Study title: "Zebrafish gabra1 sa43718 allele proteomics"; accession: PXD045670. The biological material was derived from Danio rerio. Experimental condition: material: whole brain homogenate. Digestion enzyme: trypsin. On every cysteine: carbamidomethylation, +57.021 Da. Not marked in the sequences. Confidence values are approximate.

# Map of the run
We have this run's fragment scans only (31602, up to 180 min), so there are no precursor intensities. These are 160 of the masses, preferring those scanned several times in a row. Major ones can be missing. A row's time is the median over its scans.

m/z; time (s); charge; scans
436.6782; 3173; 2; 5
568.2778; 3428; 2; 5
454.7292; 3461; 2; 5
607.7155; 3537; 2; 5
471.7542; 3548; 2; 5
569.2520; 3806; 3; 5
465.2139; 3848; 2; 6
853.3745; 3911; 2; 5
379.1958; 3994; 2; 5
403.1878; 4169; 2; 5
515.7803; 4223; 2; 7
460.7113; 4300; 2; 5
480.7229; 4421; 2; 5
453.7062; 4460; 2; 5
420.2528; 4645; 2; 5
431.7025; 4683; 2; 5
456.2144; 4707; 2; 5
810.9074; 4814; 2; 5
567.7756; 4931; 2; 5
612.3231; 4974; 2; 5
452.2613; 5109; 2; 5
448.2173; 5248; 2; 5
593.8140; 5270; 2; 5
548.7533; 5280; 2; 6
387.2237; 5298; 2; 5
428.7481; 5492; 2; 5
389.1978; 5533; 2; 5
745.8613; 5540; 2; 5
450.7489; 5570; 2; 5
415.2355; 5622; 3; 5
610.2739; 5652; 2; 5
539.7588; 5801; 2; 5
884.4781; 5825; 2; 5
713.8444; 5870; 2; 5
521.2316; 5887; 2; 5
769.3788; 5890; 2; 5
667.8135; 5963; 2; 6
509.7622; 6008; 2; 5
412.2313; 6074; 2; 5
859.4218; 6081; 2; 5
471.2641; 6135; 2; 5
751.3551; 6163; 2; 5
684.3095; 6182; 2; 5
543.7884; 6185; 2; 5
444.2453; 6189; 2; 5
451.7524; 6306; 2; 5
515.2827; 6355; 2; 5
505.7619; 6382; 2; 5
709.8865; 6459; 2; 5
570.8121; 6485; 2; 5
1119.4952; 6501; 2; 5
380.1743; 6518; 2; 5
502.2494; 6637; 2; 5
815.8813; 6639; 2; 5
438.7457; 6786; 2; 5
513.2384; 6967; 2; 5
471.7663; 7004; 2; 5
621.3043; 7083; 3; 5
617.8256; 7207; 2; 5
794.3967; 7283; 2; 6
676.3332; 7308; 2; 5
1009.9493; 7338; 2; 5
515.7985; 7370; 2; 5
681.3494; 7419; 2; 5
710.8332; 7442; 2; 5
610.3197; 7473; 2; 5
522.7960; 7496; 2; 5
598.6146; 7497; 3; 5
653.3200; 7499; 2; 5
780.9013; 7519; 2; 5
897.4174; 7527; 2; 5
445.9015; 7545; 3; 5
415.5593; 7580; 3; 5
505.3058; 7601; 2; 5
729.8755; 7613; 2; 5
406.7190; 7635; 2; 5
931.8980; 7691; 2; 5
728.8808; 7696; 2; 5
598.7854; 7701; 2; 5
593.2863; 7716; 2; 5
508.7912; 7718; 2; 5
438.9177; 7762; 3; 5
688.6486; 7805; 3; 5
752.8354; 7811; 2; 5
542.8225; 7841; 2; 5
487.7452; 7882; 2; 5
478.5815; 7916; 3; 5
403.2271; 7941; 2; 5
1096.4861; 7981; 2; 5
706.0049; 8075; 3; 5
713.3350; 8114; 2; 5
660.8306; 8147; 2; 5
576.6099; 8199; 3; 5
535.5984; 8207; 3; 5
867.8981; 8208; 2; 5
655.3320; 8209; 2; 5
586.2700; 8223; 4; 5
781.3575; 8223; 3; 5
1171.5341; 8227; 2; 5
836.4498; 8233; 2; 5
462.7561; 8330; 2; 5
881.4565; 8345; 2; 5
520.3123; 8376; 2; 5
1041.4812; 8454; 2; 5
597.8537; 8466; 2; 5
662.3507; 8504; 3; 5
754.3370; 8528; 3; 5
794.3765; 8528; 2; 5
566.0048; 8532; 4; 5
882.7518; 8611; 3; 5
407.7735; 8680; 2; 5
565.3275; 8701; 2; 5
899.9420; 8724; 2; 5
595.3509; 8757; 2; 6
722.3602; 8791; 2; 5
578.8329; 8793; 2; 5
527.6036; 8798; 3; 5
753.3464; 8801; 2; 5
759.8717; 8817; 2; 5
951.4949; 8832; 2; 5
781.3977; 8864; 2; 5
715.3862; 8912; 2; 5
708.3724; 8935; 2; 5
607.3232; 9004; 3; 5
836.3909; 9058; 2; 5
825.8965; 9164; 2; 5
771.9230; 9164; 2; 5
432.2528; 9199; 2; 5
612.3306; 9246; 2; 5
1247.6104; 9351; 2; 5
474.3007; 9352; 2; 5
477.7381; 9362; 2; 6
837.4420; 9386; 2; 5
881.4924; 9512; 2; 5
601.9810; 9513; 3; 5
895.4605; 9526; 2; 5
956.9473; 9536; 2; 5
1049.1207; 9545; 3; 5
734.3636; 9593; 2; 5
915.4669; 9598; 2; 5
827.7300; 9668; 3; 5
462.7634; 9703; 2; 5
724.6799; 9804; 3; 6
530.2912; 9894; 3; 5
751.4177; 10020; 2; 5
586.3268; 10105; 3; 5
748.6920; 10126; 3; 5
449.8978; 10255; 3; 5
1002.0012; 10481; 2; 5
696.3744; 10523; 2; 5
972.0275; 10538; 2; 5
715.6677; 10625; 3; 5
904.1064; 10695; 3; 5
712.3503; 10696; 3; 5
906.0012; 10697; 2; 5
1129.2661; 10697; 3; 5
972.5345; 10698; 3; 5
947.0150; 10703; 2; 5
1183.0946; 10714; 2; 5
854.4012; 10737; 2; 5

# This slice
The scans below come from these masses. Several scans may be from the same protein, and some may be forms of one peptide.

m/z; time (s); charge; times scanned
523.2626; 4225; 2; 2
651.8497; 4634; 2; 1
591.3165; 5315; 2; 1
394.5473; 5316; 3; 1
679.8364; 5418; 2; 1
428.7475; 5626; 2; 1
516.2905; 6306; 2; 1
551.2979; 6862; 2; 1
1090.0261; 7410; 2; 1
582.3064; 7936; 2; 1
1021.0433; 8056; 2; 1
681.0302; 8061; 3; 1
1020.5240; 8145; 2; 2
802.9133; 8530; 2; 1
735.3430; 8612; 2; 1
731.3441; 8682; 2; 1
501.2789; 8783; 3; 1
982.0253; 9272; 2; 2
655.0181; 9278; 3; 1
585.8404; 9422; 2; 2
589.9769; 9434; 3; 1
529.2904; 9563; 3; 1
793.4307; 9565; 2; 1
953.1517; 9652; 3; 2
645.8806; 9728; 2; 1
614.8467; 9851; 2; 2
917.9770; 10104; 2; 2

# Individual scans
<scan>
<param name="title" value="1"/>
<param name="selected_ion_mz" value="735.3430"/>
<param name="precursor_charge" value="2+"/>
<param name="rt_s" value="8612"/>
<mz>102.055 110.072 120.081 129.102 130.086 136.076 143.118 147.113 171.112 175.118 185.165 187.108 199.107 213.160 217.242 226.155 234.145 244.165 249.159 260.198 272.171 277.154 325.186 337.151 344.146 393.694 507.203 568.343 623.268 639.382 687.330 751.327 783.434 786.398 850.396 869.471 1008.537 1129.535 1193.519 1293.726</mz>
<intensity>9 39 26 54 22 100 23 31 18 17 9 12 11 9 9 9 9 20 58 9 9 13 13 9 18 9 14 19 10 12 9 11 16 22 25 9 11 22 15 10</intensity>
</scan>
Assignment: YLDDIVQEM[Oxidation]EAK (99%)
Protein: Nucleoprotein TPR (tprb, Q5RI09)
Ion assignments: 147.113: y1 +K | 623.268: y5 | 751.327: y6 +Q | 850.396: y7 +V | 1193.519: y10 +DDI | 277.154: b2 +YL | 507.203: b4 +DD | 129.102: y1-H2O | 130.086: y1-NH3 | 687.330: y6-CH4SO | 786.398: y7-CH4SO | 1129.535: y10-CH4SO | 249.159: a2 | 344.146: LDD internal | 102.055: Imm-E | 136.076: Imm-Y

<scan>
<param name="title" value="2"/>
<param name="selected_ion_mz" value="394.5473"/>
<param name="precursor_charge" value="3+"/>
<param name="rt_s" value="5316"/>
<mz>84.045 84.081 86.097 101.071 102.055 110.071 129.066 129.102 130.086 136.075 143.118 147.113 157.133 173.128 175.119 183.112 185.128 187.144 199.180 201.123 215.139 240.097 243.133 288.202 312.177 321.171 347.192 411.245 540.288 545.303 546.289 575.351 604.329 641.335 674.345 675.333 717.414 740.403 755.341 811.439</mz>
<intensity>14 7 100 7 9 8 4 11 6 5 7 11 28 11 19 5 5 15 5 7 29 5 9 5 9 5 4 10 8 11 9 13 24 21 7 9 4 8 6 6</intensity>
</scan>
Assignment: LEQAVTEVHR (99%)
Protein: Nucleoprotein TPR (tprb, Q5RI09)
Ion assignments: 175.119: y1 +R | 312.177: y2 +H | 411.245: y3 +V | 540.288: y4 +E | 641.335: y5 +T | 321.171: y5^2 | 740.403: y6 +V | 811.439: y7 +A | 243.133: b2 +LE | 215.139: a2 | 173.128: VT-CO internal | 183.112: VT-H2O internal | 201.123: VT internal | 84.045: Imm-E-H2O | 86.097: Imm-L/I | 101.071: Imm-Q | 102.055: Imm-E | 110.071: Imm-H

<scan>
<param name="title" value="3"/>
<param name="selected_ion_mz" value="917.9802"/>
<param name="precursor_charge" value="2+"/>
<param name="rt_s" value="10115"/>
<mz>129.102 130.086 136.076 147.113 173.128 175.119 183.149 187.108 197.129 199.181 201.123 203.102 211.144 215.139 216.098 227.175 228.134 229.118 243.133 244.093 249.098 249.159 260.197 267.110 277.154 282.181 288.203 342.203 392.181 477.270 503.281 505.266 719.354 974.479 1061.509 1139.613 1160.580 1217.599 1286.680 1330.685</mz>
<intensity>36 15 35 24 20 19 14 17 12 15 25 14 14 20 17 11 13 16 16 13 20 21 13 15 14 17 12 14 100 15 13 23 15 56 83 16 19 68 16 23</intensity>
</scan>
Assignment: LYDLLGVSPSASENELK (85%) or LYDILGVSPSASENELK (15%)
These differ only by I and L, which have the same mass.
Protein: DnaJ homolog subfamily A member 2 (dnaja2b, Q7ZVS0)
Ion assignments (top candidate): 147.113: y1 +K | 260.197: y2 +L | 503.281: y4 +NE | 719.354: y6 +SE | 974.479: y9 +PSA | 1061.509: y10 +S | 1160.580: y11 +V | 1217.599: y12 +G | 1330.685: y13 +L | 277.154: b2 +LY | 392.181: b3 +D | 505.266: b4 +L | 129.102: y1-H2O | 130.086: y1-NH3 | 249.159: a2 | 477.270: a4 | 187.108: VS internal | 199.181: LL-CO internal | 201.123: DL-CO internal | 215.139: EL-CO internal | 216.098: EN-CO internal | 227.175: LL internal | 229.118: DL internal | 243.133: EL internal | 244.093: EN internal | 342.203: DLL internal | 136.076: Imm-Y

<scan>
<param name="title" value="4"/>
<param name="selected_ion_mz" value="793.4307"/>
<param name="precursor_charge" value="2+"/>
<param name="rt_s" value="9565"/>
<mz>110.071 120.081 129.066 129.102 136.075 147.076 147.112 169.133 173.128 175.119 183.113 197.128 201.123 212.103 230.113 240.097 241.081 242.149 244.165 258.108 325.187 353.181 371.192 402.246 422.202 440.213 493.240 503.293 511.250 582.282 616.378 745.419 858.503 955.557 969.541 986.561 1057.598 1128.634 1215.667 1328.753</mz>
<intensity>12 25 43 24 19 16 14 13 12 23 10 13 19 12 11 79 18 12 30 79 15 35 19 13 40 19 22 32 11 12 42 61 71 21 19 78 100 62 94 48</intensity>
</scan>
Assignment: EQLSAAQLELTNLR (99%)
Protein: Nucleoprotein TPR (tprb, Q5RI09)
Ion assignments: 175.119: y1 +R | 402.246: y3 +NL | 503.293: y4 +T | 616.378: y5 +L | 745.419: y6 +E | 858.503: y7 +L | 986.561: y8 +Q | 1057.598: y9 +A | 1128.634: y10 +A | 1215.667: y11 +S | 1328.753: y12 +L | 258.108: b2 +EQ | 371.192: b3 +L | 969.541: y8-NH3 | 240.097: b2-H2O | 241.081: b2-NH3 | 353.181: b3-H2O | 440.213: b4-H2O | 511.250: b5-H2O | 582.282: b6-H2O | 230.113: a2 | 173.128: LS-CO internal | 183.113: LS-H2O internal | 201.123: LS internal | 242.149: QL internal

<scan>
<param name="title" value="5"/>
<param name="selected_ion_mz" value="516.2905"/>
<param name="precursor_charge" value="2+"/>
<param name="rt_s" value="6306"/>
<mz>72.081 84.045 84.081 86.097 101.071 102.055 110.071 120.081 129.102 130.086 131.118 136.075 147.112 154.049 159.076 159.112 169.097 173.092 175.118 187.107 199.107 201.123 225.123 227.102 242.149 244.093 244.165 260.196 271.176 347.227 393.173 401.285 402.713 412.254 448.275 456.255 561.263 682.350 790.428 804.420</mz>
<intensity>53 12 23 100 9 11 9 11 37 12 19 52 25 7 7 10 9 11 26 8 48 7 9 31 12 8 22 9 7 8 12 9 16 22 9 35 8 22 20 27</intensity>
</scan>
Assignment: LQDQVTSLK (99%)
Protein: Nucleoprotein TPR (tprb, Q5RI09)
Ion assignments: 147.112: y1 +K | 260.196: y2 +L | 347.227: y3 +S | 448.275: y4 +T | 790.428: y7 +DQV | 242.149: b2 +LQ | 129.102: y1-H2O | 130.086: y1-NH3 | 225.123: b2-NH3 | 72.081: Imm-V | 84.045: Imm-Q-NH3 | 84.081: Imm-K-NH3 | 86.097: Imm-L/I | 101.071: Imm-Q

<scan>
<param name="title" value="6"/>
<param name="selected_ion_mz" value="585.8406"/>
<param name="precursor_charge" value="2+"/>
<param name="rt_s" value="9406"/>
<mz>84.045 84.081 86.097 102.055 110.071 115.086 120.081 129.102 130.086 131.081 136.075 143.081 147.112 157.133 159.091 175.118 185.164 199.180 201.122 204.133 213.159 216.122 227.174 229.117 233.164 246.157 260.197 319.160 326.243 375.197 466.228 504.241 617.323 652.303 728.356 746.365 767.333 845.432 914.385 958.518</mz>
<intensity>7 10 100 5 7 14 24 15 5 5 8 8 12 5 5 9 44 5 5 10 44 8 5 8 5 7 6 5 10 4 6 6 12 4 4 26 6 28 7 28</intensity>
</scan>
Assignment: VLLVELEEAR (99%)
Protein: Nucleoprotein TPR (tprb, Q5RI09)
Ion assignments: 175.118: y1 +R | 246.157: y2 +A | 375.197: y3 +E | 504.241: y4 +E | 617.323: y5 +L | 746.365: y6 +E | 845.432: y7 +V | 958.518: y8 +L | 213.159: b2 +VL | 326.243: b3 +L | 728.356: y6-H2O | 185.164: a2 | 199.180: LL-CO internal | 201.122: VE-CO internal | 227.174: LL internal | 229.117: VE internal | 84.045: Imm-E-H2O | 86.097: Imm-L/I | 102.055: Imm-E

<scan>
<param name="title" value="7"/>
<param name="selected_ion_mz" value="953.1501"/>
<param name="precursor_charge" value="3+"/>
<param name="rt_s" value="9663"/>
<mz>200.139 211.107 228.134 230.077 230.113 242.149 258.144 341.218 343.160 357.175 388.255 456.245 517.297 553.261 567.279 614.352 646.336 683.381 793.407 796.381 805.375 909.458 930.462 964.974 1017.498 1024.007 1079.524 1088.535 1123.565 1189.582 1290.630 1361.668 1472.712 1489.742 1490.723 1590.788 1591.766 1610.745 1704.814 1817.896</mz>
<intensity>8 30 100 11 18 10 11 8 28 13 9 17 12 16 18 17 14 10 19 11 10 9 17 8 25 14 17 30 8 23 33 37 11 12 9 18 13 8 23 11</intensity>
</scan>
Assignment: LQDQVTELRSENM[Dioxidation]KISTQLEFTSK (35%)
Protein: Nucleoprotein TPR (tprb, Q5RI09), if the peptide is right
Ion assignments: 242.149: b2 +LQ | 357.175: b3 +D | 1704.814: b14 | 1817.896: b15 +I | 909.458: b15^2 | 567.279: b5-NH3 | 796.381: b7-H2O

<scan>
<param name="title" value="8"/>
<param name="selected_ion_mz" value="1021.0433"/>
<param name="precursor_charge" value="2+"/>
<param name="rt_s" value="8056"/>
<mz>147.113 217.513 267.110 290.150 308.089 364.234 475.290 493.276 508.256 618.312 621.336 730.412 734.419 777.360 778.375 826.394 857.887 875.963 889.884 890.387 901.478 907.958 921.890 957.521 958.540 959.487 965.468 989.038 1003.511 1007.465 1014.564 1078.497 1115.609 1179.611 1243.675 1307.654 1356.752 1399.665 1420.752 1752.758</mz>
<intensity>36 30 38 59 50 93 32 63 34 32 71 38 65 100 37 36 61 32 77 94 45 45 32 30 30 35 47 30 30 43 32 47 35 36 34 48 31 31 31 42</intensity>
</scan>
Assignment: LLHEQIQTLSGQM[Oxidation]ASQLK (99%)
Protein: Nucleoprotein TPR (tprb, Q5RI09)
Ion assignments: 147.113: y1 +K | 475.290: y4 +SQL | 965.468: y9 | 1179.611: y11 +TL | 1307.654: y12 +Q | 1420.752: y13 +I | 907.958: y16^2 +HEQ | 364.234: b3 +LLH | 493.276: b4 +E | 621.336: b5 +Q | 734.419: b6 +I | 901.478: y9-CH4SO | 1014.564: y10-CH4SO | 1115.609: y11-CH4SO | 1356.752: y13-CH4SO | 875.963: y16-CH4SO^2 | 989.038: p-CH4SO^2 | 508.256: LHEQ internal

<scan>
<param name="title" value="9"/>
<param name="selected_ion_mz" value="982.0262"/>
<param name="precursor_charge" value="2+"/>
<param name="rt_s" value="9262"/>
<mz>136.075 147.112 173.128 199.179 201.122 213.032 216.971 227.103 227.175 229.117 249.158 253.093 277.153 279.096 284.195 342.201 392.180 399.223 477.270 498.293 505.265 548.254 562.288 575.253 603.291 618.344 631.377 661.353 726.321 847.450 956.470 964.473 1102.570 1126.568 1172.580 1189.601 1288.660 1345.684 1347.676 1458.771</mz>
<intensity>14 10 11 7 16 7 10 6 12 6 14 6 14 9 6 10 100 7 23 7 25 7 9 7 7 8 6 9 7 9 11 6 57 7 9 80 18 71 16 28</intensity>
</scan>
Against scan 3, this peptide measures about 128.09 Da heavier. The peaks in common include that scan's b2, b3, b4 and y1. Moved by the same mass: that scan's y4 to 631.377 (y5 here), y6 to 847.450 (y7 here), y9 to 1102.570 (y10 here), y10 to 1189.601 (y11 here), y11 to 1288.660 (y12 here).
Assignment: LYDLLGVSPSASENELKK (85%) or LYDILGVSPSASENELKK (15%)
These differ only by I and L, which have the same mass.
Protein: DnaJ homolog subfamily A member 2 (dnaja2b, Q7ZVS0)
Ion assignments (top candidate): 147.112: y1 +K | 631.377: y5 | 847.450: y7 +SE | 1102.570: y10 +PSA | 1189.601: y11 +S | 1288.660: y12 +V | 1345.684: y13 +G | 1458.771: y14 +L | 277.153: b2 +LY | 392.180: b3 +D | 505.265: b4 +L | 618.344: b5 +L | 1172.580: y11-NH3 | 249.158: a2 | 477.270: a4 | 199.179: LL-CO internal | 201.122: DL-CO internal | 227.175: LL internal | 229.117: DL internal | 279.096: YD internal | 284.195: LLG internal | 342.201: DLL internal | 399.223: DLLG internal | 136.075: Imm-Y

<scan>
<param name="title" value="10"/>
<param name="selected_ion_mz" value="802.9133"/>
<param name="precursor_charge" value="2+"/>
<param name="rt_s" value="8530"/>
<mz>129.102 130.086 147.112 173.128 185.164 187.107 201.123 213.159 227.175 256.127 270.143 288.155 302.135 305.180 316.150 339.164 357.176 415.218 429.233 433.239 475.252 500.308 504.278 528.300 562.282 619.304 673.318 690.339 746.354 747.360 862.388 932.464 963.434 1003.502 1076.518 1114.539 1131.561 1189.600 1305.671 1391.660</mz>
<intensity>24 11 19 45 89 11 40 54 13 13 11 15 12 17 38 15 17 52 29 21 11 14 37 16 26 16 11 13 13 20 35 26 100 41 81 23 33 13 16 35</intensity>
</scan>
Assignment: SLSSVQAELQSAQEK (99%)
Protein: Nucleoprotein TPR (tprb, Q5RI09)
Ion assignments: 147.112: y1 +K | 475.252: y4 +AQE | 562.282: y5 +S | 690.339: y6 +Q | 932.464: y8 +EL | 1003.502: y9 +A | 1131.561: y10 +Q | 201.123: b2 +SL | 288.155: b3 +S | 129.102: y1-H2O | 130.086: y1-NH3 | 673.318: y6-NH3 | 1114.539: y10-NH3 | 270.143: b3-H2O | 357.176: b4-H2O | 173.128: a2
Further peaks fit a co-eluting peptide: LVSDIITDQDAGASAK, charge 2, m/z 802.42; its peaks: 213.159: b2 | 305.180: y3 | 415.218: b4 | 433.239: y5 | 504.278: y6 | 528.300: b5 | 619.304: y7 | 747.360: y8 | 862.388: y9 | 963.434: y10 | 1076.518: y11 | 1189.600: y12 | 1391.660: y14

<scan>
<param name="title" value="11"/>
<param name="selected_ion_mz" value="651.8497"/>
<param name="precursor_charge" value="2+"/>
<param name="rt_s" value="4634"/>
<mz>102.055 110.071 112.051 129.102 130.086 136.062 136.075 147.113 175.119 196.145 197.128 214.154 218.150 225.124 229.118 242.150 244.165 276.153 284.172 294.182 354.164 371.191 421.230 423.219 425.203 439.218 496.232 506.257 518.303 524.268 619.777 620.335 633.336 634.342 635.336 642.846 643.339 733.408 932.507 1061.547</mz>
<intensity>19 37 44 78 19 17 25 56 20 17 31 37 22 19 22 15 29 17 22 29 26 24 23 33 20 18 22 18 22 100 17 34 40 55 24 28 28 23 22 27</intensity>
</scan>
Assignment: QLEAQIAQHHK (99%)
Protein: Nucleoprotein TPR (tprb, Q5RI09)
Ion assignments: 147.113: y1 +K | 284.172: y2 +H | 421.230: y3 +H | 733.408: y6 +IAQ | 932.507: y8 +AQ | 1061.547: y9 +E | 242.150: b2 +QL | 371.191: b3 +E | 129.102: y1-H2O | 130.086: y1-NH3 | 225.124: b2-NH3 | 354.164: b3-NH3 | 425.203: b4-NH3 | 214.154: a2 | 642.846: p-H2O^2 | 643.339: p-NH3^2 | 102.055: Imm-E | 110.071: Imm-H

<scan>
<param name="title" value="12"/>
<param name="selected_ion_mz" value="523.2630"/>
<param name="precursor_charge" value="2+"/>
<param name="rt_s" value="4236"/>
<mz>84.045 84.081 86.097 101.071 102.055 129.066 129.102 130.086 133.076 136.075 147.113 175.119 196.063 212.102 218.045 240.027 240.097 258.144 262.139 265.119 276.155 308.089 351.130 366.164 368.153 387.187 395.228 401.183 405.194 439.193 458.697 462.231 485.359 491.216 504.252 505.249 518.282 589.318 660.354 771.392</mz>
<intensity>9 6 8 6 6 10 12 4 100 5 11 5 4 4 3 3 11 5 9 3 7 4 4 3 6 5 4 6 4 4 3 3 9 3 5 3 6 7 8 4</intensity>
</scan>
Assignment: EQQAALEEK (99%)
Protein: Nucleoprotein TPR (tprb, Q5RI09)
Ion assignments: 147.113: y1 +K | 276.155: y2 +E | 405.194: y3 +E | 518.282: y4 +L | 589.318: y5 +A | 660.354: y6 +A | 129.102: y1-H2O | 130.086: y1-NH3 | 258.144: y2-H2O | 387.187: y3-H2O | 771.392: y7-NH3 | 240.097: b2-H2O | 368.153: b3-H2O | 439.193: b4-H2O | 102.055: a1 | 84.045: Imm-E-H2O | 84.081: Imm-K-NH3 | 86.097: Imm-L/I | 101.071: Imm-Q

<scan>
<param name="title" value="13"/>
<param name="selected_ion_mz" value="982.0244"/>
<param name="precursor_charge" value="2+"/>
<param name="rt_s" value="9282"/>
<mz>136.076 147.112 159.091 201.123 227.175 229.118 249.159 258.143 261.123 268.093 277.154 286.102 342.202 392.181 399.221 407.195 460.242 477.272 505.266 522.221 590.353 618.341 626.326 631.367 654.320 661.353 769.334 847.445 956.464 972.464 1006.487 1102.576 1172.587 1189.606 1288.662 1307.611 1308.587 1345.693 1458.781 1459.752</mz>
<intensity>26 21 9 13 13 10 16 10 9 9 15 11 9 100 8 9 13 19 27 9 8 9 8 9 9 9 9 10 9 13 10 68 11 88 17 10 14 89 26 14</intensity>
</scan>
The same precursor as scan 9 and at about the same time. The peaks in common include scan 9's y1, y5, y7, y10, y11, y12, y13 and y14.
Assignment: LYDLLGVSPSASENELKK (85%) or LYDILGVSPSASENELKK (15%)
These differ only by I and L, which have the same mass.
Protein: DnaJ homolog subfamily A member 2 (dnaja2b, Q7ZVS0)
Ion assignments (top candidate): 147.112: y1 +K | 631.367: y5 | 847.445: y7 +SE | 1102.576: y10 +PSA | 1189.606: y11 +S | 1288.662: y12 +V | 1345.693: y13 +G | 1458.781: y14 +L | 277.154: b2 +LY | 392.181: b3 +D | 505.266: b4 +L | 618.341: b5 +L | 1172.587: y11-NH3 | 249.159: a2 | 477.272: a4 | 590.353: a5 | 201.123: DL-CO internal | 227.175: LL internal | 229.118: DL internal | 342.202: DLL internal | 399.221: DLLG internal | 136.076: Imm-Y

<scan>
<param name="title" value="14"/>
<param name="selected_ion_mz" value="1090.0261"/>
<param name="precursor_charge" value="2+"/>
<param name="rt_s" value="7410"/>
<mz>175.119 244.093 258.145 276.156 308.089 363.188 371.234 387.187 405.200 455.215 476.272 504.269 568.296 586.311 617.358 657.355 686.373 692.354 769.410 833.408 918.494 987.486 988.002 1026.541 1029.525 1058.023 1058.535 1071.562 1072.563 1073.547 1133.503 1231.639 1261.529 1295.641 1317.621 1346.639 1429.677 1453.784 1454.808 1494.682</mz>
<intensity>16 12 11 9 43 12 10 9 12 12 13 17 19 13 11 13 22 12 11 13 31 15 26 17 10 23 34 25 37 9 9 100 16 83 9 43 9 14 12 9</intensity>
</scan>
Assignment: KLESDIM[Oxidation]PVQESNSELSEK (90%)
Protein: Nucleoprotein TPR (tprb, Q5RI09)
Ion assignments: 276.156: y2 +EK | 363.188: y3 +S | 476.272: y4 +L | 692.354: y6 +SE | 1346.639: y12 | 686.373: b6 | 833.408: b7 +M[Oxidation] | 1029.525: b9 +PV | 258.145: y2-H2O | 1133.503: y10-NH3 | 1429.677: y13-CH4SO | 769.410: b7-CH4SO | 1058.023: p-CH4SO^2

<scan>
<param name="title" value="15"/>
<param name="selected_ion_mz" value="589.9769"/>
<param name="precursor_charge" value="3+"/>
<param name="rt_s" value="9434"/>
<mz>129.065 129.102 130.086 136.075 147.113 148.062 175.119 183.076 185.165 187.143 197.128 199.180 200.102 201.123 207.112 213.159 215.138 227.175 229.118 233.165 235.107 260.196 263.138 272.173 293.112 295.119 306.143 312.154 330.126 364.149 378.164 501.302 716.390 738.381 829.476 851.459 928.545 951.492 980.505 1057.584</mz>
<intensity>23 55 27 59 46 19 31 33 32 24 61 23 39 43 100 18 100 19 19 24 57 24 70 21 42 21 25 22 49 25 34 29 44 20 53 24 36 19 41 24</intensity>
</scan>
Assignment: EISFAYEVLTNPEKK (90%)
Protein: DnaJ homolog subfamily A member 2 (dnaja2b, Q7ZVS0)
Ion assignments: 147.113: y1 +K | 501.302: y4 +PEK | 716.390: y6 +TN | 829.476: y7 +L | 928.545: y8 +V | 1057.584: y9 +E | 129.102: y1-H2O | 130.086: y1-NH3 | 312.154: b3-H2O | 215.138: a2 | 306.143: SFA internal | 364.149: AYE internal | 136.075: Imm-Y

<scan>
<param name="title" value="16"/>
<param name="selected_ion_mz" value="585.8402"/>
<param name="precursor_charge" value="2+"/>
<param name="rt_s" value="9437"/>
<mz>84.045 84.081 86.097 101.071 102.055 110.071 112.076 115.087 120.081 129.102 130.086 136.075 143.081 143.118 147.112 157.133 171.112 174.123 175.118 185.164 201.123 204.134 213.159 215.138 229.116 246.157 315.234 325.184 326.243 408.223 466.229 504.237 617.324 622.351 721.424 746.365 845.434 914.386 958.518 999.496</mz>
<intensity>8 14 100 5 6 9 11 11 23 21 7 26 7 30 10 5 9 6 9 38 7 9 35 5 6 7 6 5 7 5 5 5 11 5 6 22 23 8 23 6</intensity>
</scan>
Same precursor as scan 6. Recurring here: scan 6's b3, y1, y2, y4, y5, y6, y7 and y8.
Assignment: VLLVELEEAR (99%)
Protein: Nucleoprotein TPR (tprb, Q5RI09)
Ion assignments: 175.118: y1 +R | 246.157: y2 +A | 504.237: y4 +EE | 617.324: y5 +L | 746.365: y6 +E | 845.434: y7 +V | 958.518: y8 +L | 213.159: b2 +VL | 326.243: b3 +L | 185.164: a2 | 201.123: VE-CO internal | 229.116: VE internal | 84.045: Imm-E-H2O | 86.097: Imm-L/I | 102.055: Imm-E

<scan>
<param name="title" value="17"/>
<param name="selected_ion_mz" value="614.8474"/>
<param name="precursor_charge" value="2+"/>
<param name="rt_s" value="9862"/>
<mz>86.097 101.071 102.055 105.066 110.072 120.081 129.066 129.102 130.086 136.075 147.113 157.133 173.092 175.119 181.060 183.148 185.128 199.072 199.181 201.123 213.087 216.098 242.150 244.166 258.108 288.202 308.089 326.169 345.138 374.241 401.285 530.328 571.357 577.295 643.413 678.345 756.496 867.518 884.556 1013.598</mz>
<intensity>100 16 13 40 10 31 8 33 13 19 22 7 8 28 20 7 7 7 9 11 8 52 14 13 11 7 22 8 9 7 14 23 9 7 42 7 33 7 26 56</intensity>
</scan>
Assignment: SQEQLLEILR (99%)
Protein: Nucleoprotein TPR (tprb, Q5RI09)
Ion assignments: 175.119: y1 +R | 288.202: y2 +L | 401.285: y3 +I | 530.328: y4 +E | 643.413: y5 +L | 756.496: y6 +L | 884.556: y7 +Q | 1013.598: y8 +E | 216.098: b2 +SQ | 345.138: b3 +E | 199.072: b2-NH3 | 242.150: QL internal | 258.108: QE internal | 86.097: Imm-L/I | 101.071: Imm-Q | 102.055: Imm-E

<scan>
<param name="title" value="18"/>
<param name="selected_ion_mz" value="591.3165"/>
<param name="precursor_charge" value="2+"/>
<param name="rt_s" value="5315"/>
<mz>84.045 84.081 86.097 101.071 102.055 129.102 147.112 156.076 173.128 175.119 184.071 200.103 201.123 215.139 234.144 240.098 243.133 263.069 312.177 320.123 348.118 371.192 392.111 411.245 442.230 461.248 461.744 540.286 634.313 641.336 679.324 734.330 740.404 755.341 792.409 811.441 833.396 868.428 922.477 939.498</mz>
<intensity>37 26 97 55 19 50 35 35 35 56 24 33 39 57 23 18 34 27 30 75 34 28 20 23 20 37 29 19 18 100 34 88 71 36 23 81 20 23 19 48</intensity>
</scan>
Same neutral mass as scan 2, in a different charge state and at about the same time. The peaks in common include that scan's b2, y1, y2, y3, y4, y5, y6 and y7.
Assignment: LEQAVTEVHR (99%)
Protein: Nucleoprotein TPR (tprb, Q5RI09)
Ion assignments: 175.119: y1 +R | 312.177: y2 +H | 411.245: y3 +V | 540.286: y4 +E | 641.336: y5 +T | 740.404: y6 +V | 811.441: y7 +A | 939.498: y8 +Q | 243.133: b2 +LE | 371.192: b3 +Q | 442.230: b4 +A | 922.477: y8-NH3 | 461.248: y8-H2O^2 | 461.744: y8-NH3^2 | 215.139: a2 | 173.128: VT-CO internal | 200.103: QA internal | 201.123: VT internal | 84.045: Imm-E-H2O | 86.097: Imm-L/I | 101.071: Imm-Q | 102.055: Imm-E

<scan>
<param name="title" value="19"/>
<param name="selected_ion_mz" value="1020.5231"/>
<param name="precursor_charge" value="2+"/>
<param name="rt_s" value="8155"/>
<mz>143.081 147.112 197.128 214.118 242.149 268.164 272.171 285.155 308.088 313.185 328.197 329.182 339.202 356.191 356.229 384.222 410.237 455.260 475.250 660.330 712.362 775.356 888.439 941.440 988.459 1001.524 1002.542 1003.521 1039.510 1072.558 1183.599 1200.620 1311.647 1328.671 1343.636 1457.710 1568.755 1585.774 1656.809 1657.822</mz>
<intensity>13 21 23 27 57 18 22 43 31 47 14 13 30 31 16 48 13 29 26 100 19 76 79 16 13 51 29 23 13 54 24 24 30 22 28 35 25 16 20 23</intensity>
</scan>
Assignment: AAVAAAQEQQALLDGQEQAK (99%)
Protein: Nucleoprotein TPR (tprb, Q5RI09)
Ion assignments: 147.112: y1 +K | 475.250: y4 +EQA | 660.330: y6 +GQ | 775.356: y7 +D | 888.439: y8 +L | 1001.524: y9 +L | 1072.558: y10 +A | 1200.620: y11 +Q | 1328.671: y12 +Q | 1457.710: y13 +E | 1585.774: y14 +Q | 1656.809: y15 +A | 143.081: b2 +AA | 242.149: b3 +V | 313.185: b4 +A | 384.222: b5 +A | 455.260: b6 +A | 712.362: b8 +QE | 1039.510: b11 +QQA | 328.197: y3-H2O | 329.182: y3-NH3 | 1183.599: y11-NH3 | 1311.647: y12-NH3 | 1568.755: y14-NH3 | 356.229: a5 | 214.118: AAA internal | 1657.822: y15 M+1

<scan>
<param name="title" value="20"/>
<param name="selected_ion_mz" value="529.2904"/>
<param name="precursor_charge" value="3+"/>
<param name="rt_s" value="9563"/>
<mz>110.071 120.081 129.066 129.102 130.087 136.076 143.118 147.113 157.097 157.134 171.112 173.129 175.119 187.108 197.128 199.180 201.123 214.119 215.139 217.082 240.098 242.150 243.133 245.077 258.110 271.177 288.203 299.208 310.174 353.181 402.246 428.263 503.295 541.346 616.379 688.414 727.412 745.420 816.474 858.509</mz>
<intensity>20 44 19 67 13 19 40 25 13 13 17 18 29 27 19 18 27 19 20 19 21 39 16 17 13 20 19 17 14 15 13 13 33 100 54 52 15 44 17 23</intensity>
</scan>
Same neutral mass as scan 4, in a different charge state and at about the same time. Recurring here: scan 4's b2, y1, y3, y4, y5, y6 and y7.
Assignment: EQLSAAQLELTNLR (99%)
Protein: Nucleoprotein TPR (tprb, Q5RI09)
Ion assignments: 175.119: y1 +R | 288.203: y2 +L | 402.246: y3 +N | 503.295: y4 +T | 616.379: y5 +L | 745.420: y6 +E | 858.509: y7 +L | 258.110: b2 +EQ | 271.177: y2-NH3 | 727.412: y6-H2O | 240.098: b2-H2O | 353.181: b3-H2O

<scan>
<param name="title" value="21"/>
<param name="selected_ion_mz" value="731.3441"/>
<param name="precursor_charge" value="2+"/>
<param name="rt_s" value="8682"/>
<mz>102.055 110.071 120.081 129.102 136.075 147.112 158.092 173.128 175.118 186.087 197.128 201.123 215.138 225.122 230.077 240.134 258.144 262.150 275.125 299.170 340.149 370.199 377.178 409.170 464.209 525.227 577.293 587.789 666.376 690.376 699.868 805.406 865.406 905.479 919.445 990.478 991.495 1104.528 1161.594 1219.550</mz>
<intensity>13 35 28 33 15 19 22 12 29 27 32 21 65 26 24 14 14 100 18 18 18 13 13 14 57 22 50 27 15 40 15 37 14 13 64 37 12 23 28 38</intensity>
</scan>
Assignment: ELDNANDLLSDSR (99%)
Protein: Nucleoprotein TPR (tprb, Q5RI09)
Ion assignments: 175.118: y1 +R | 262.150: y2 +S | 377.178: y3 +D | 464.209: y4 +S | 577.293: y5 +L | 690.376: y6 +L | 805.406: y7 +D | 919.445: y8 +N | 990.478: y9 +A | 1104.528: y10 +N | 1219.550: y11 +D | 158.092: y1-NH3 | 225.122: b2-H2O | 340.149: b3-H2O | 525.227: b5-H2O | 102.055: a1 | 215.138: a2 | 173.128: LS-CO internal | 186.087: NA internal | 201.123: LS internal | 230.077: DN internal

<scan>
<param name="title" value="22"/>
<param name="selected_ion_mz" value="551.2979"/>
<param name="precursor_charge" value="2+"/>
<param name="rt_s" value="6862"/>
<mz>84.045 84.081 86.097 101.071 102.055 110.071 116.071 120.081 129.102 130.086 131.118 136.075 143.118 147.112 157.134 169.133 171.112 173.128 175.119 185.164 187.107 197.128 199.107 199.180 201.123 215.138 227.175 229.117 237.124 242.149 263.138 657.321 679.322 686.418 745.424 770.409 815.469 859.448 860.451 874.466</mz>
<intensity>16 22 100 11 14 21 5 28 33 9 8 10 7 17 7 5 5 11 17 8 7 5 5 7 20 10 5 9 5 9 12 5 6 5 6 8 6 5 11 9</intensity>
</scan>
Assignment: LQDQVTELR (50%)
Protein: Nucleoprotein TPR (tprb, Q5RI09), if the peptide is right
Ion assignments: 175.119: y1 +R | 745.424: y6 | 860.451: y7 +D | 242.149: b2 +LQ | 84.045: Imm-E-H2O | 86.097: Imm-L/I | 101.071: Imm-Q | 102.055: Imm-E

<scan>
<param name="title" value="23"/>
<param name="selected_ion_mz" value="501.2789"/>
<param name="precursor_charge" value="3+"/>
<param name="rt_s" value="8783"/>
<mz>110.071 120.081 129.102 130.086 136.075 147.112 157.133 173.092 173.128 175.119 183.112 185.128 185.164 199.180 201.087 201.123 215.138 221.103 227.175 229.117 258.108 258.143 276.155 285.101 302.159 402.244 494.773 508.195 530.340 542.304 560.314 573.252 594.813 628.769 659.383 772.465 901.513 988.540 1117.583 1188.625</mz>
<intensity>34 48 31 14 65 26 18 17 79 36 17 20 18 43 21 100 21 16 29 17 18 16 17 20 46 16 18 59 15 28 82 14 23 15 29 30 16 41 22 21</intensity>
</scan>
Assignment: LSIAESELENLRK (99%)
Protein: Nucleoprotein TPR (tprb, Q5RI09)
Ion assignments: 147.112: y1 +K | 530.340: y4 +NLR | 659.383: y5 +E | 772.465: y6 +L | 901.513: y7 +E | 988.540: y8 +S | 494.773: y8^2 | 1117.583: y9 +E | 1188.625: y10 +A | 594.813: y10^2 | 201.123: b2 +LS | 129.102: y1-H2O | 130.086: y1-NH3 | 183.112: b2-H2O | 173.128: a2

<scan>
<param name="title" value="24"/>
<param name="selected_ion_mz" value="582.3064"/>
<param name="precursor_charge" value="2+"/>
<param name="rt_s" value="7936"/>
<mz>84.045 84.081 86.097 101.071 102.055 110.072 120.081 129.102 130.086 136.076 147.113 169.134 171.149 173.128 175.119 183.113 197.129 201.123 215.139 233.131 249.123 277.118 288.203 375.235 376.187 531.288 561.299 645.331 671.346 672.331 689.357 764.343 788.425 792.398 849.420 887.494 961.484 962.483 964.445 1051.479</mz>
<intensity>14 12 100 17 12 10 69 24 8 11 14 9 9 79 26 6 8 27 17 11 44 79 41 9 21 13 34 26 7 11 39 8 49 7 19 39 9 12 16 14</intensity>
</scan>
Assignment: FEVVQGESLR (99%)
Protein: Nucleoprotein TPR (tprb, Q5RI09)
Ion assignments: 175.119: y1 +R | 288.203: y2 +L | 375.235: y3 +S | 561.299: y5 +GE | 689.357: y6 +Q | 788.425: y7 +V | 887.494: y8 +V | 277.118: b2 +FE | 376.187: b3 +V | 671.346: y6-H2O | 672.331: y6-NH3 | 249.123: a2 | 84.045: Imm-E-H2O | 86.097: Imm-L/I | 101.071: Imm-Q | 102.055: Imm-E | 120.081: Imm-F
Further peaks fit a co-eluting peptide: LSDGFNGADLR, charge 2, m/z 582.79; its peaks: 201.123: b2 | 531.288: y5 | 645.331: y6 | 792.398: y7 | 849.420: y8 | 964.445: y9 | 1051.479: y10

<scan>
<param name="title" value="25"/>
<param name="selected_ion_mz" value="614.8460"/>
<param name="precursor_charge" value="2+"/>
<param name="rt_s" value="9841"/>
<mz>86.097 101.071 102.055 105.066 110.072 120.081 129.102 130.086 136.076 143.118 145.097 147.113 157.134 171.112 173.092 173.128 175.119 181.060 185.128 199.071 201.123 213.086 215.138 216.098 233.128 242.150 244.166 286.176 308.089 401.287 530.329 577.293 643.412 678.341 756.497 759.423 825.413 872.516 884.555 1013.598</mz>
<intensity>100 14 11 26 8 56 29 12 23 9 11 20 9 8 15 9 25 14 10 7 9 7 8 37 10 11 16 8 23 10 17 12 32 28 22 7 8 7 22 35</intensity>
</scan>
The same precursor as scan 17 and at about the same time. Shared peaks include scan 17's b2, y1, y3, y4, y5, y6, y7 and y8.
Assignment: SQEQLLEILR (99%)
Protein: Nucleoprotein TPR (tprb, Q5RI09)
Ion assignments: 175.119: y1 +R | 401.287: y3 +IL | 530.329: y4 +E | 643.412: y5 +L | 756.497: y6 +L | 884.555: y7 +Q | 1013.598: y8 +E | 216.098: b2 +SQ | 199.071: b2-NH3 | 242.150: QL internal | 86.097: Imm-L/I | 101.071: Imm-Q | 102.055: Imm-E

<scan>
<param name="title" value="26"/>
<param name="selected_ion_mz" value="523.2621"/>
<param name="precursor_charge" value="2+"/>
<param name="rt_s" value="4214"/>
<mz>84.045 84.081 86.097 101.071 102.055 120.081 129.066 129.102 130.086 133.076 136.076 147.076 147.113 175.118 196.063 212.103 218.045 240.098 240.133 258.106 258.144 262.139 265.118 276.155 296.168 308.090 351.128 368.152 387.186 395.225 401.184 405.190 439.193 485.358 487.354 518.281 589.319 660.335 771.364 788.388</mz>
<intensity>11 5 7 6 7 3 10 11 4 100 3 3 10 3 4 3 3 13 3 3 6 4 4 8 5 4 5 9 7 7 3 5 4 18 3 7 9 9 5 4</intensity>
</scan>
Same precursor as scan 12 and at about the same time. Recurring here: that scan's y1, y2, y4 and y5.
Assignment: EQQAALEEK (99%)
Protein: Nucleoprotein TPR (tprb, Q5RI09)
Ion assignments: 147.113: y1 +K | 276.155: y2 +E | 518.281: y4 +LE | 589.319: y5 +A | 258.106: b2 +EQ | 129.102: y1-H2O | 130.086: y1-NH3 | 258.144: y2-H2O | 387.186: y3-H2O | 240.098: b2-H2O | 368.152: b3-H2O | 439.193: b4-H2O | 102.055: a1 | 84.045: Imm-E-H2O | 84.081: Imm-K-NH3 | 86.097: Imm-L/I | 101.071: Imm-Q

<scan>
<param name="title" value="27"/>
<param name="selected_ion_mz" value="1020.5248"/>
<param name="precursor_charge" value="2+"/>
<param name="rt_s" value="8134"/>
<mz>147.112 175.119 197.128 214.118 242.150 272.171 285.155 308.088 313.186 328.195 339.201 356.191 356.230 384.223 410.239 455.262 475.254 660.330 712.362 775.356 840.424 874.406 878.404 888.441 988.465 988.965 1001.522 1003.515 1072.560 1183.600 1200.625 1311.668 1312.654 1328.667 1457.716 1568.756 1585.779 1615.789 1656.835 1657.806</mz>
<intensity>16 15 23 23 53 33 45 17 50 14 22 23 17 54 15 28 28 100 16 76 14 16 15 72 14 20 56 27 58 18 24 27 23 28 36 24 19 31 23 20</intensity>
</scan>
The same precursor as scan 19 and at about the same time. Recurring here: that scan's y7, y8, y9, y10, y11, y12, y13 and y14.
Assignment: AAVAAAQEQQALLDGQEQAK (99%)
Protein: Nucleoprotein TPR (tprb, Q5RI09)
Ion assignments: 147.112: y1 +K | 475.254: y4 +EQA | 660.330: y6 +GQ | 775.356: y7 +D | 888.441: y8 +L | 1001.522: y9 +L | 1072.560: y10 +A | 1200.625: y11 +Q | 1328.667: y12 +Q | 1457.716: y13 +E | 1585.779: y14 +Q | 242.150: b3 +AAV | 313.186: b4 +A | 384.223: b5 +A | 455.262: b6 +A | 712.362: b8 +QE | 840.424: b9 +Q | 328.195: y3-H2O | 1183.600: y11-NH3 | 1568.756: y14-NH3 | 356.230: a5 | 214.118: AAA internal

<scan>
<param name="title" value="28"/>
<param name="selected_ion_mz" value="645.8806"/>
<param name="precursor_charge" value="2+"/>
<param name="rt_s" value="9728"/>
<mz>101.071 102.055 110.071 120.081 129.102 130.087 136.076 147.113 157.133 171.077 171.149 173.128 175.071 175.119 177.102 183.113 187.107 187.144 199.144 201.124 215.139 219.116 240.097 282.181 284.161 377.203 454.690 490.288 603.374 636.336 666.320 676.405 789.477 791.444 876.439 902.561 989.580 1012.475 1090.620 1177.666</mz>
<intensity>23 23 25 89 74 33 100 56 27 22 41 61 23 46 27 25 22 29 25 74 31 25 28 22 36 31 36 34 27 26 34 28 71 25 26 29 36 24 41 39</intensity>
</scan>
Assignment: ISTSLSVLLTEK (99%)
Protein: Eukaryotic translation initiation factor 3 subunit J-B (eif3jb, Q803P1)
Ion assignments: 147.113: y1 +K | 377.203: y3 +TE | 490.288: y4 +L | 603.374: y5 +L | 789.477: y7 +SV | 902.561: y8 +L | 989.580: y9 +S | 1090.620: y10 +T | 1177.666: y11 +S | 201.124: b2 +IS | 129.102: y1-H2O | 130.087: y1-NH3 | 183.113: b2-H2O | 284.161: b3-H2O | 173.128: a2 | 102.055: Imm-E

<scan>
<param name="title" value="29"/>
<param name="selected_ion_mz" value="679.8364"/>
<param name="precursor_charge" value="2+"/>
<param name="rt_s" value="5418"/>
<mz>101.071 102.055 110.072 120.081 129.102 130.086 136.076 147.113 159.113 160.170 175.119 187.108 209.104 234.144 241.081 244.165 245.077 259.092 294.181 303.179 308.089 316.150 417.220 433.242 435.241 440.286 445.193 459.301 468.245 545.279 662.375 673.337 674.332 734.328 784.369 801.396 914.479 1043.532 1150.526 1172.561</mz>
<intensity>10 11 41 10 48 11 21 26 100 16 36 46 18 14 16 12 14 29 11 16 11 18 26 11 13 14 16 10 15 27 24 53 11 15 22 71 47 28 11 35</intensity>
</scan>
Assignment: SVEELQQQNQR (99%)
Protein: Nucleoprotein TPR (tprb, Q5RI09)
Ion assignments: 175.119: y1 +R | 303.179: y2 +Q | 417.220: y3 +N | 545.279: y4 +Q | 673.337: y5 +Q | 801.396: y6 +Q | 914.479: y7 +L | 1172.561: y9 +EE | 187.108: b2 +SV | 316.150: b3 +E | 445.193: b4 +E | 784.369: y6-NH3 | 159.113: a2 | 241.081: EE-H2O internal | 259.092: EE internal | 101.071: Imm-Q | 102.055: Imm-E

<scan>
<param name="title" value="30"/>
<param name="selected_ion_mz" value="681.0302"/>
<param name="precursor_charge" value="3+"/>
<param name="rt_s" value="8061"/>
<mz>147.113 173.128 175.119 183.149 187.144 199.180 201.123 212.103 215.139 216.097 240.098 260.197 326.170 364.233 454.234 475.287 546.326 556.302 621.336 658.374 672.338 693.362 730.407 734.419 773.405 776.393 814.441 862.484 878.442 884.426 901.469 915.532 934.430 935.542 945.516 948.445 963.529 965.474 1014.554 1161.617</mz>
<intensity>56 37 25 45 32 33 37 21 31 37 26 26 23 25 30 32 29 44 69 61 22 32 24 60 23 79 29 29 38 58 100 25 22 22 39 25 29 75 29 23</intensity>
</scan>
The same neutral mass as scan 8, in a different charge state and at about the same time. Shared peaks include that scan's b3, b5, b6, y1, y4 and y9.
Assignment: LLHEQIQTLSGQM[Oxidation]ASQLK (99%)
Protein: Nucleoprotein TPR (tprb, Q5RI09)
Ion assignments: 147.113: y1 +K | 260.197: y2 +L | 475.287: y4 +SQ | 546.326: y5 +A | 693.362: y6 +M[Oxidation] | 878.442: y8 +GQ | 965.474: y9 +S | 364.233: b3 +LLH | 621.336: b5 +EQ | 734.419: b6 +I | 862.484: b7 +Q | 963.529: b8 +T | 814.441: y8-CH4SO | 948.445: y9-NH3 | 945.516: b8-H2O | 199.180: a2
Further peaks fit a co-eluting peptide: YSPLQDPSVVEK, charge 2, m/z 681.35; its peaks: 658.374: y6 | 773.405: y7 | 901.469: y8 | 1014.554: y9

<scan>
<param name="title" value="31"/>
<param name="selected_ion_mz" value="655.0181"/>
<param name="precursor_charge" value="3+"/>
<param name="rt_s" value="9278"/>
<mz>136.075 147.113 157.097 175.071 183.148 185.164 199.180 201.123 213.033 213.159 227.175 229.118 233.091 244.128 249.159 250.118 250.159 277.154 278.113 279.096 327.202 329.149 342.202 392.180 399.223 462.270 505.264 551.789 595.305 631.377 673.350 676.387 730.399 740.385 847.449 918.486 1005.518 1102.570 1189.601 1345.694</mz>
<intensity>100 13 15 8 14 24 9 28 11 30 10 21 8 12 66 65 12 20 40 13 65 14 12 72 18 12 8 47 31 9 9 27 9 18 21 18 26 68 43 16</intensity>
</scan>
The same neutral mass as scan 13, in a different charge state and at about the same time. Recurring here: scan 13's b3, b4, y1, y5, y7, y10, y11 and y13.
Assignment: LYDLLGVSPSASENELKK (85%) or LYDILGVSPSASENELKK (15%)
These differ only by I and L, which have the same mass.
Protein: DnaJ homolog subfamily A member 2 (dnaja2b, Q7ZVS0)
Ion assignments (top candidate): 147.113: y1 +K | 631.377: y5 | 847.449: y7 +SE | 918.486: y8 +A | 1005.518: y9 +S | 1102.570: y10 +P | 551.789: y10^2 | 1189.601: y11 +S | 595.305: y11^2 | 1345.694: y13 +GV | 673.350: y13^2 | 277.154: b2 +LY | 392.180: b3 +D | 505.264: b4 +L | 249.159: a2 | 157.097: GV internal | 199.180: LL-CO internal | 201.123: DL-CO internal | 227.175: LL internal | 229.118: DL internal | 244.128: GVS internal | 279.096: YD internal | 342.202: DLL internal | 399.223: DLLG internal | 136.075: Imm-Y

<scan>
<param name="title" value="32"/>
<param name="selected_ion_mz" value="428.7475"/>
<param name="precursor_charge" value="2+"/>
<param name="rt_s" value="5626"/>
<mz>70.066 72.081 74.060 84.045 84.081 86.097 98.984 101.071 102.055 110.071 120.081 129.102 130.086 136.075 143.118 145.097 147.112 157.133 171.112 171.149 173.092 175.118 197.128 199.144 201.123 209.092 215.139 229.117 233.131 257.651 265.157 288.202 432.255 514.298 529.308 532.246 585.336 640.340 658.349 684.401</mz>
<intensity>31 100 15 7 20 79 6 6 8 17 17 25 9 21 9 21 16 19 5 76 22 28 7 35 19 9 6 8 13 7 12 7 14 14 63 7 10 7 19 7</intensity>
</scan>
Assignment: VVEPGSIR (99%)
Protein: DnaJ homolog subfamily A member 2 (dnaja2b, Q7ZVS0)
Ion assignments: 175.118: y1 +R | 288.202: y2 +I | 432.255: y4 +GS | 529.308: y5 +P | 265.157: y5^2 | 658.349: y6 +E | 199.144: b2 +VV | 640.340: y6-H2O | 171.149: a2 | 201.123: SI internal | 229.117: VE internal | 70.066: Imm-P | 72.081: Imm-V | 84.045: Imm-E-H2O | 86.097: Imm-L/I | 102.055: Imm-E

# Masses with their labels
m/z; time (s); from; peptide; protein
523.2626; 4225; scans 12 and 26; EQQAALEEK; tprb
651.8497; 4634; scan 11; QLEAQIAQHHK; tprb
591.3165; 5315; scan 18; LEQAVTEVHR; tprb
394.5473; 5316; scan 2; LEQAVTEVHR; tprb
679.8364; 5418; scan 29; SVEELQQQNQR; tprb
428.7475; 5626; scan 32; VVEPGSIR; dnaja2b
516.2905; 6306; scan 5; LQDQVTSLK; tprb
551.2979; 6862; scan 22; LQDQVTELR (only a guess); tprb, if the peptide is right
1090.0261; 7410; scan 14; KLESDIM[Oxidation]PVQESNSELSEK; tprb
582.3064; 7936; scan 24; FEVVQGESLR; tprb
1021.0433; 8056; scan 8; LLHEQIQTLSGQM[Oxidation]ASQLK; tprb
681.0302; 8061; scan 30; LLHEQIQTLSGQM[Oxidation]ASQLK; tprb
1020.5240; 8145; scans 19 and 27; AAVAAAQEQQALLDGQEQAK; tprb
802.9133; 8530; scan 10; SLSSVQAELQSAQEK; tprb
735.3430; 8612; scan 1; YLDDIVQEM[Oxidation]EAK; tprb
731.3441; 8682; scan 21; ELDNANDLLSDSR; tprb
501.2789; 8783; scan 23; LSIAESELENLRK; tprb
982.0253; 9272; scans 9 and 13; LYDLLGVSPSASENELKK; dnaja2b
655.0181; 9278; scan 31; LYDLLGVSPSASENELKK; dnaja2b
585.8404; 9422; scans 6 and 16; VLLVELEEAR; tprb
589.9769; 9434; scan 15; EISFAYEVLTNPEKK; dnaja2b
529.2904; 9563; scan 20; EQLSAAQLELTNLR; tprb
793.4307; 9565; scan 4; EQLSAAQLELTNLR; tprb
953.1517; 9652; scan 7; LQDQVTELRSENM[Dioxidation]KISTQLEFTSK (only a guess); tprb, if the peptide is right
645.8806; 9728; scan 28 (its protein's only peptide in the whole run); ISTSLSVLLTEK; eif3jb (rests on one peptide)
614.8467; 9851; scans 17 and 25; SQEQLLEILR; tprb
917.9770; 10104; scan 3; LYDLLGVSPSASENELK; dnaja2b

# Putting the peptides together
- Scans 1, 2, 4, 5, 6, 8, 10, 11, 12, 14, 16, 17, 18, 19, 20, 21, 23, 24, 25, 26, 27, 29 and 30: 16 peptides of Nucleoprotein TPR (tprb, Q5RI09). These scans cover residues 236-244, 266-274, 352-364, 424-435, 460-469, 504-513, 545-555, 779-791, 884-894, 897-910, 1041-1075, 1160-1177, 1195-1204, 1217-1226 and 1302-1320 of its 2352 residues. Scans 7 and 22 may belong here too.
- Scans 3, 9, 13, 15, 31 and 32: 4 peptides of DnaJ homolog subfamily A member 2 (dnaja2b, Q7ZVS0). These scans cover residues 9-26, 49-63 and 305-312 of its 413 residues.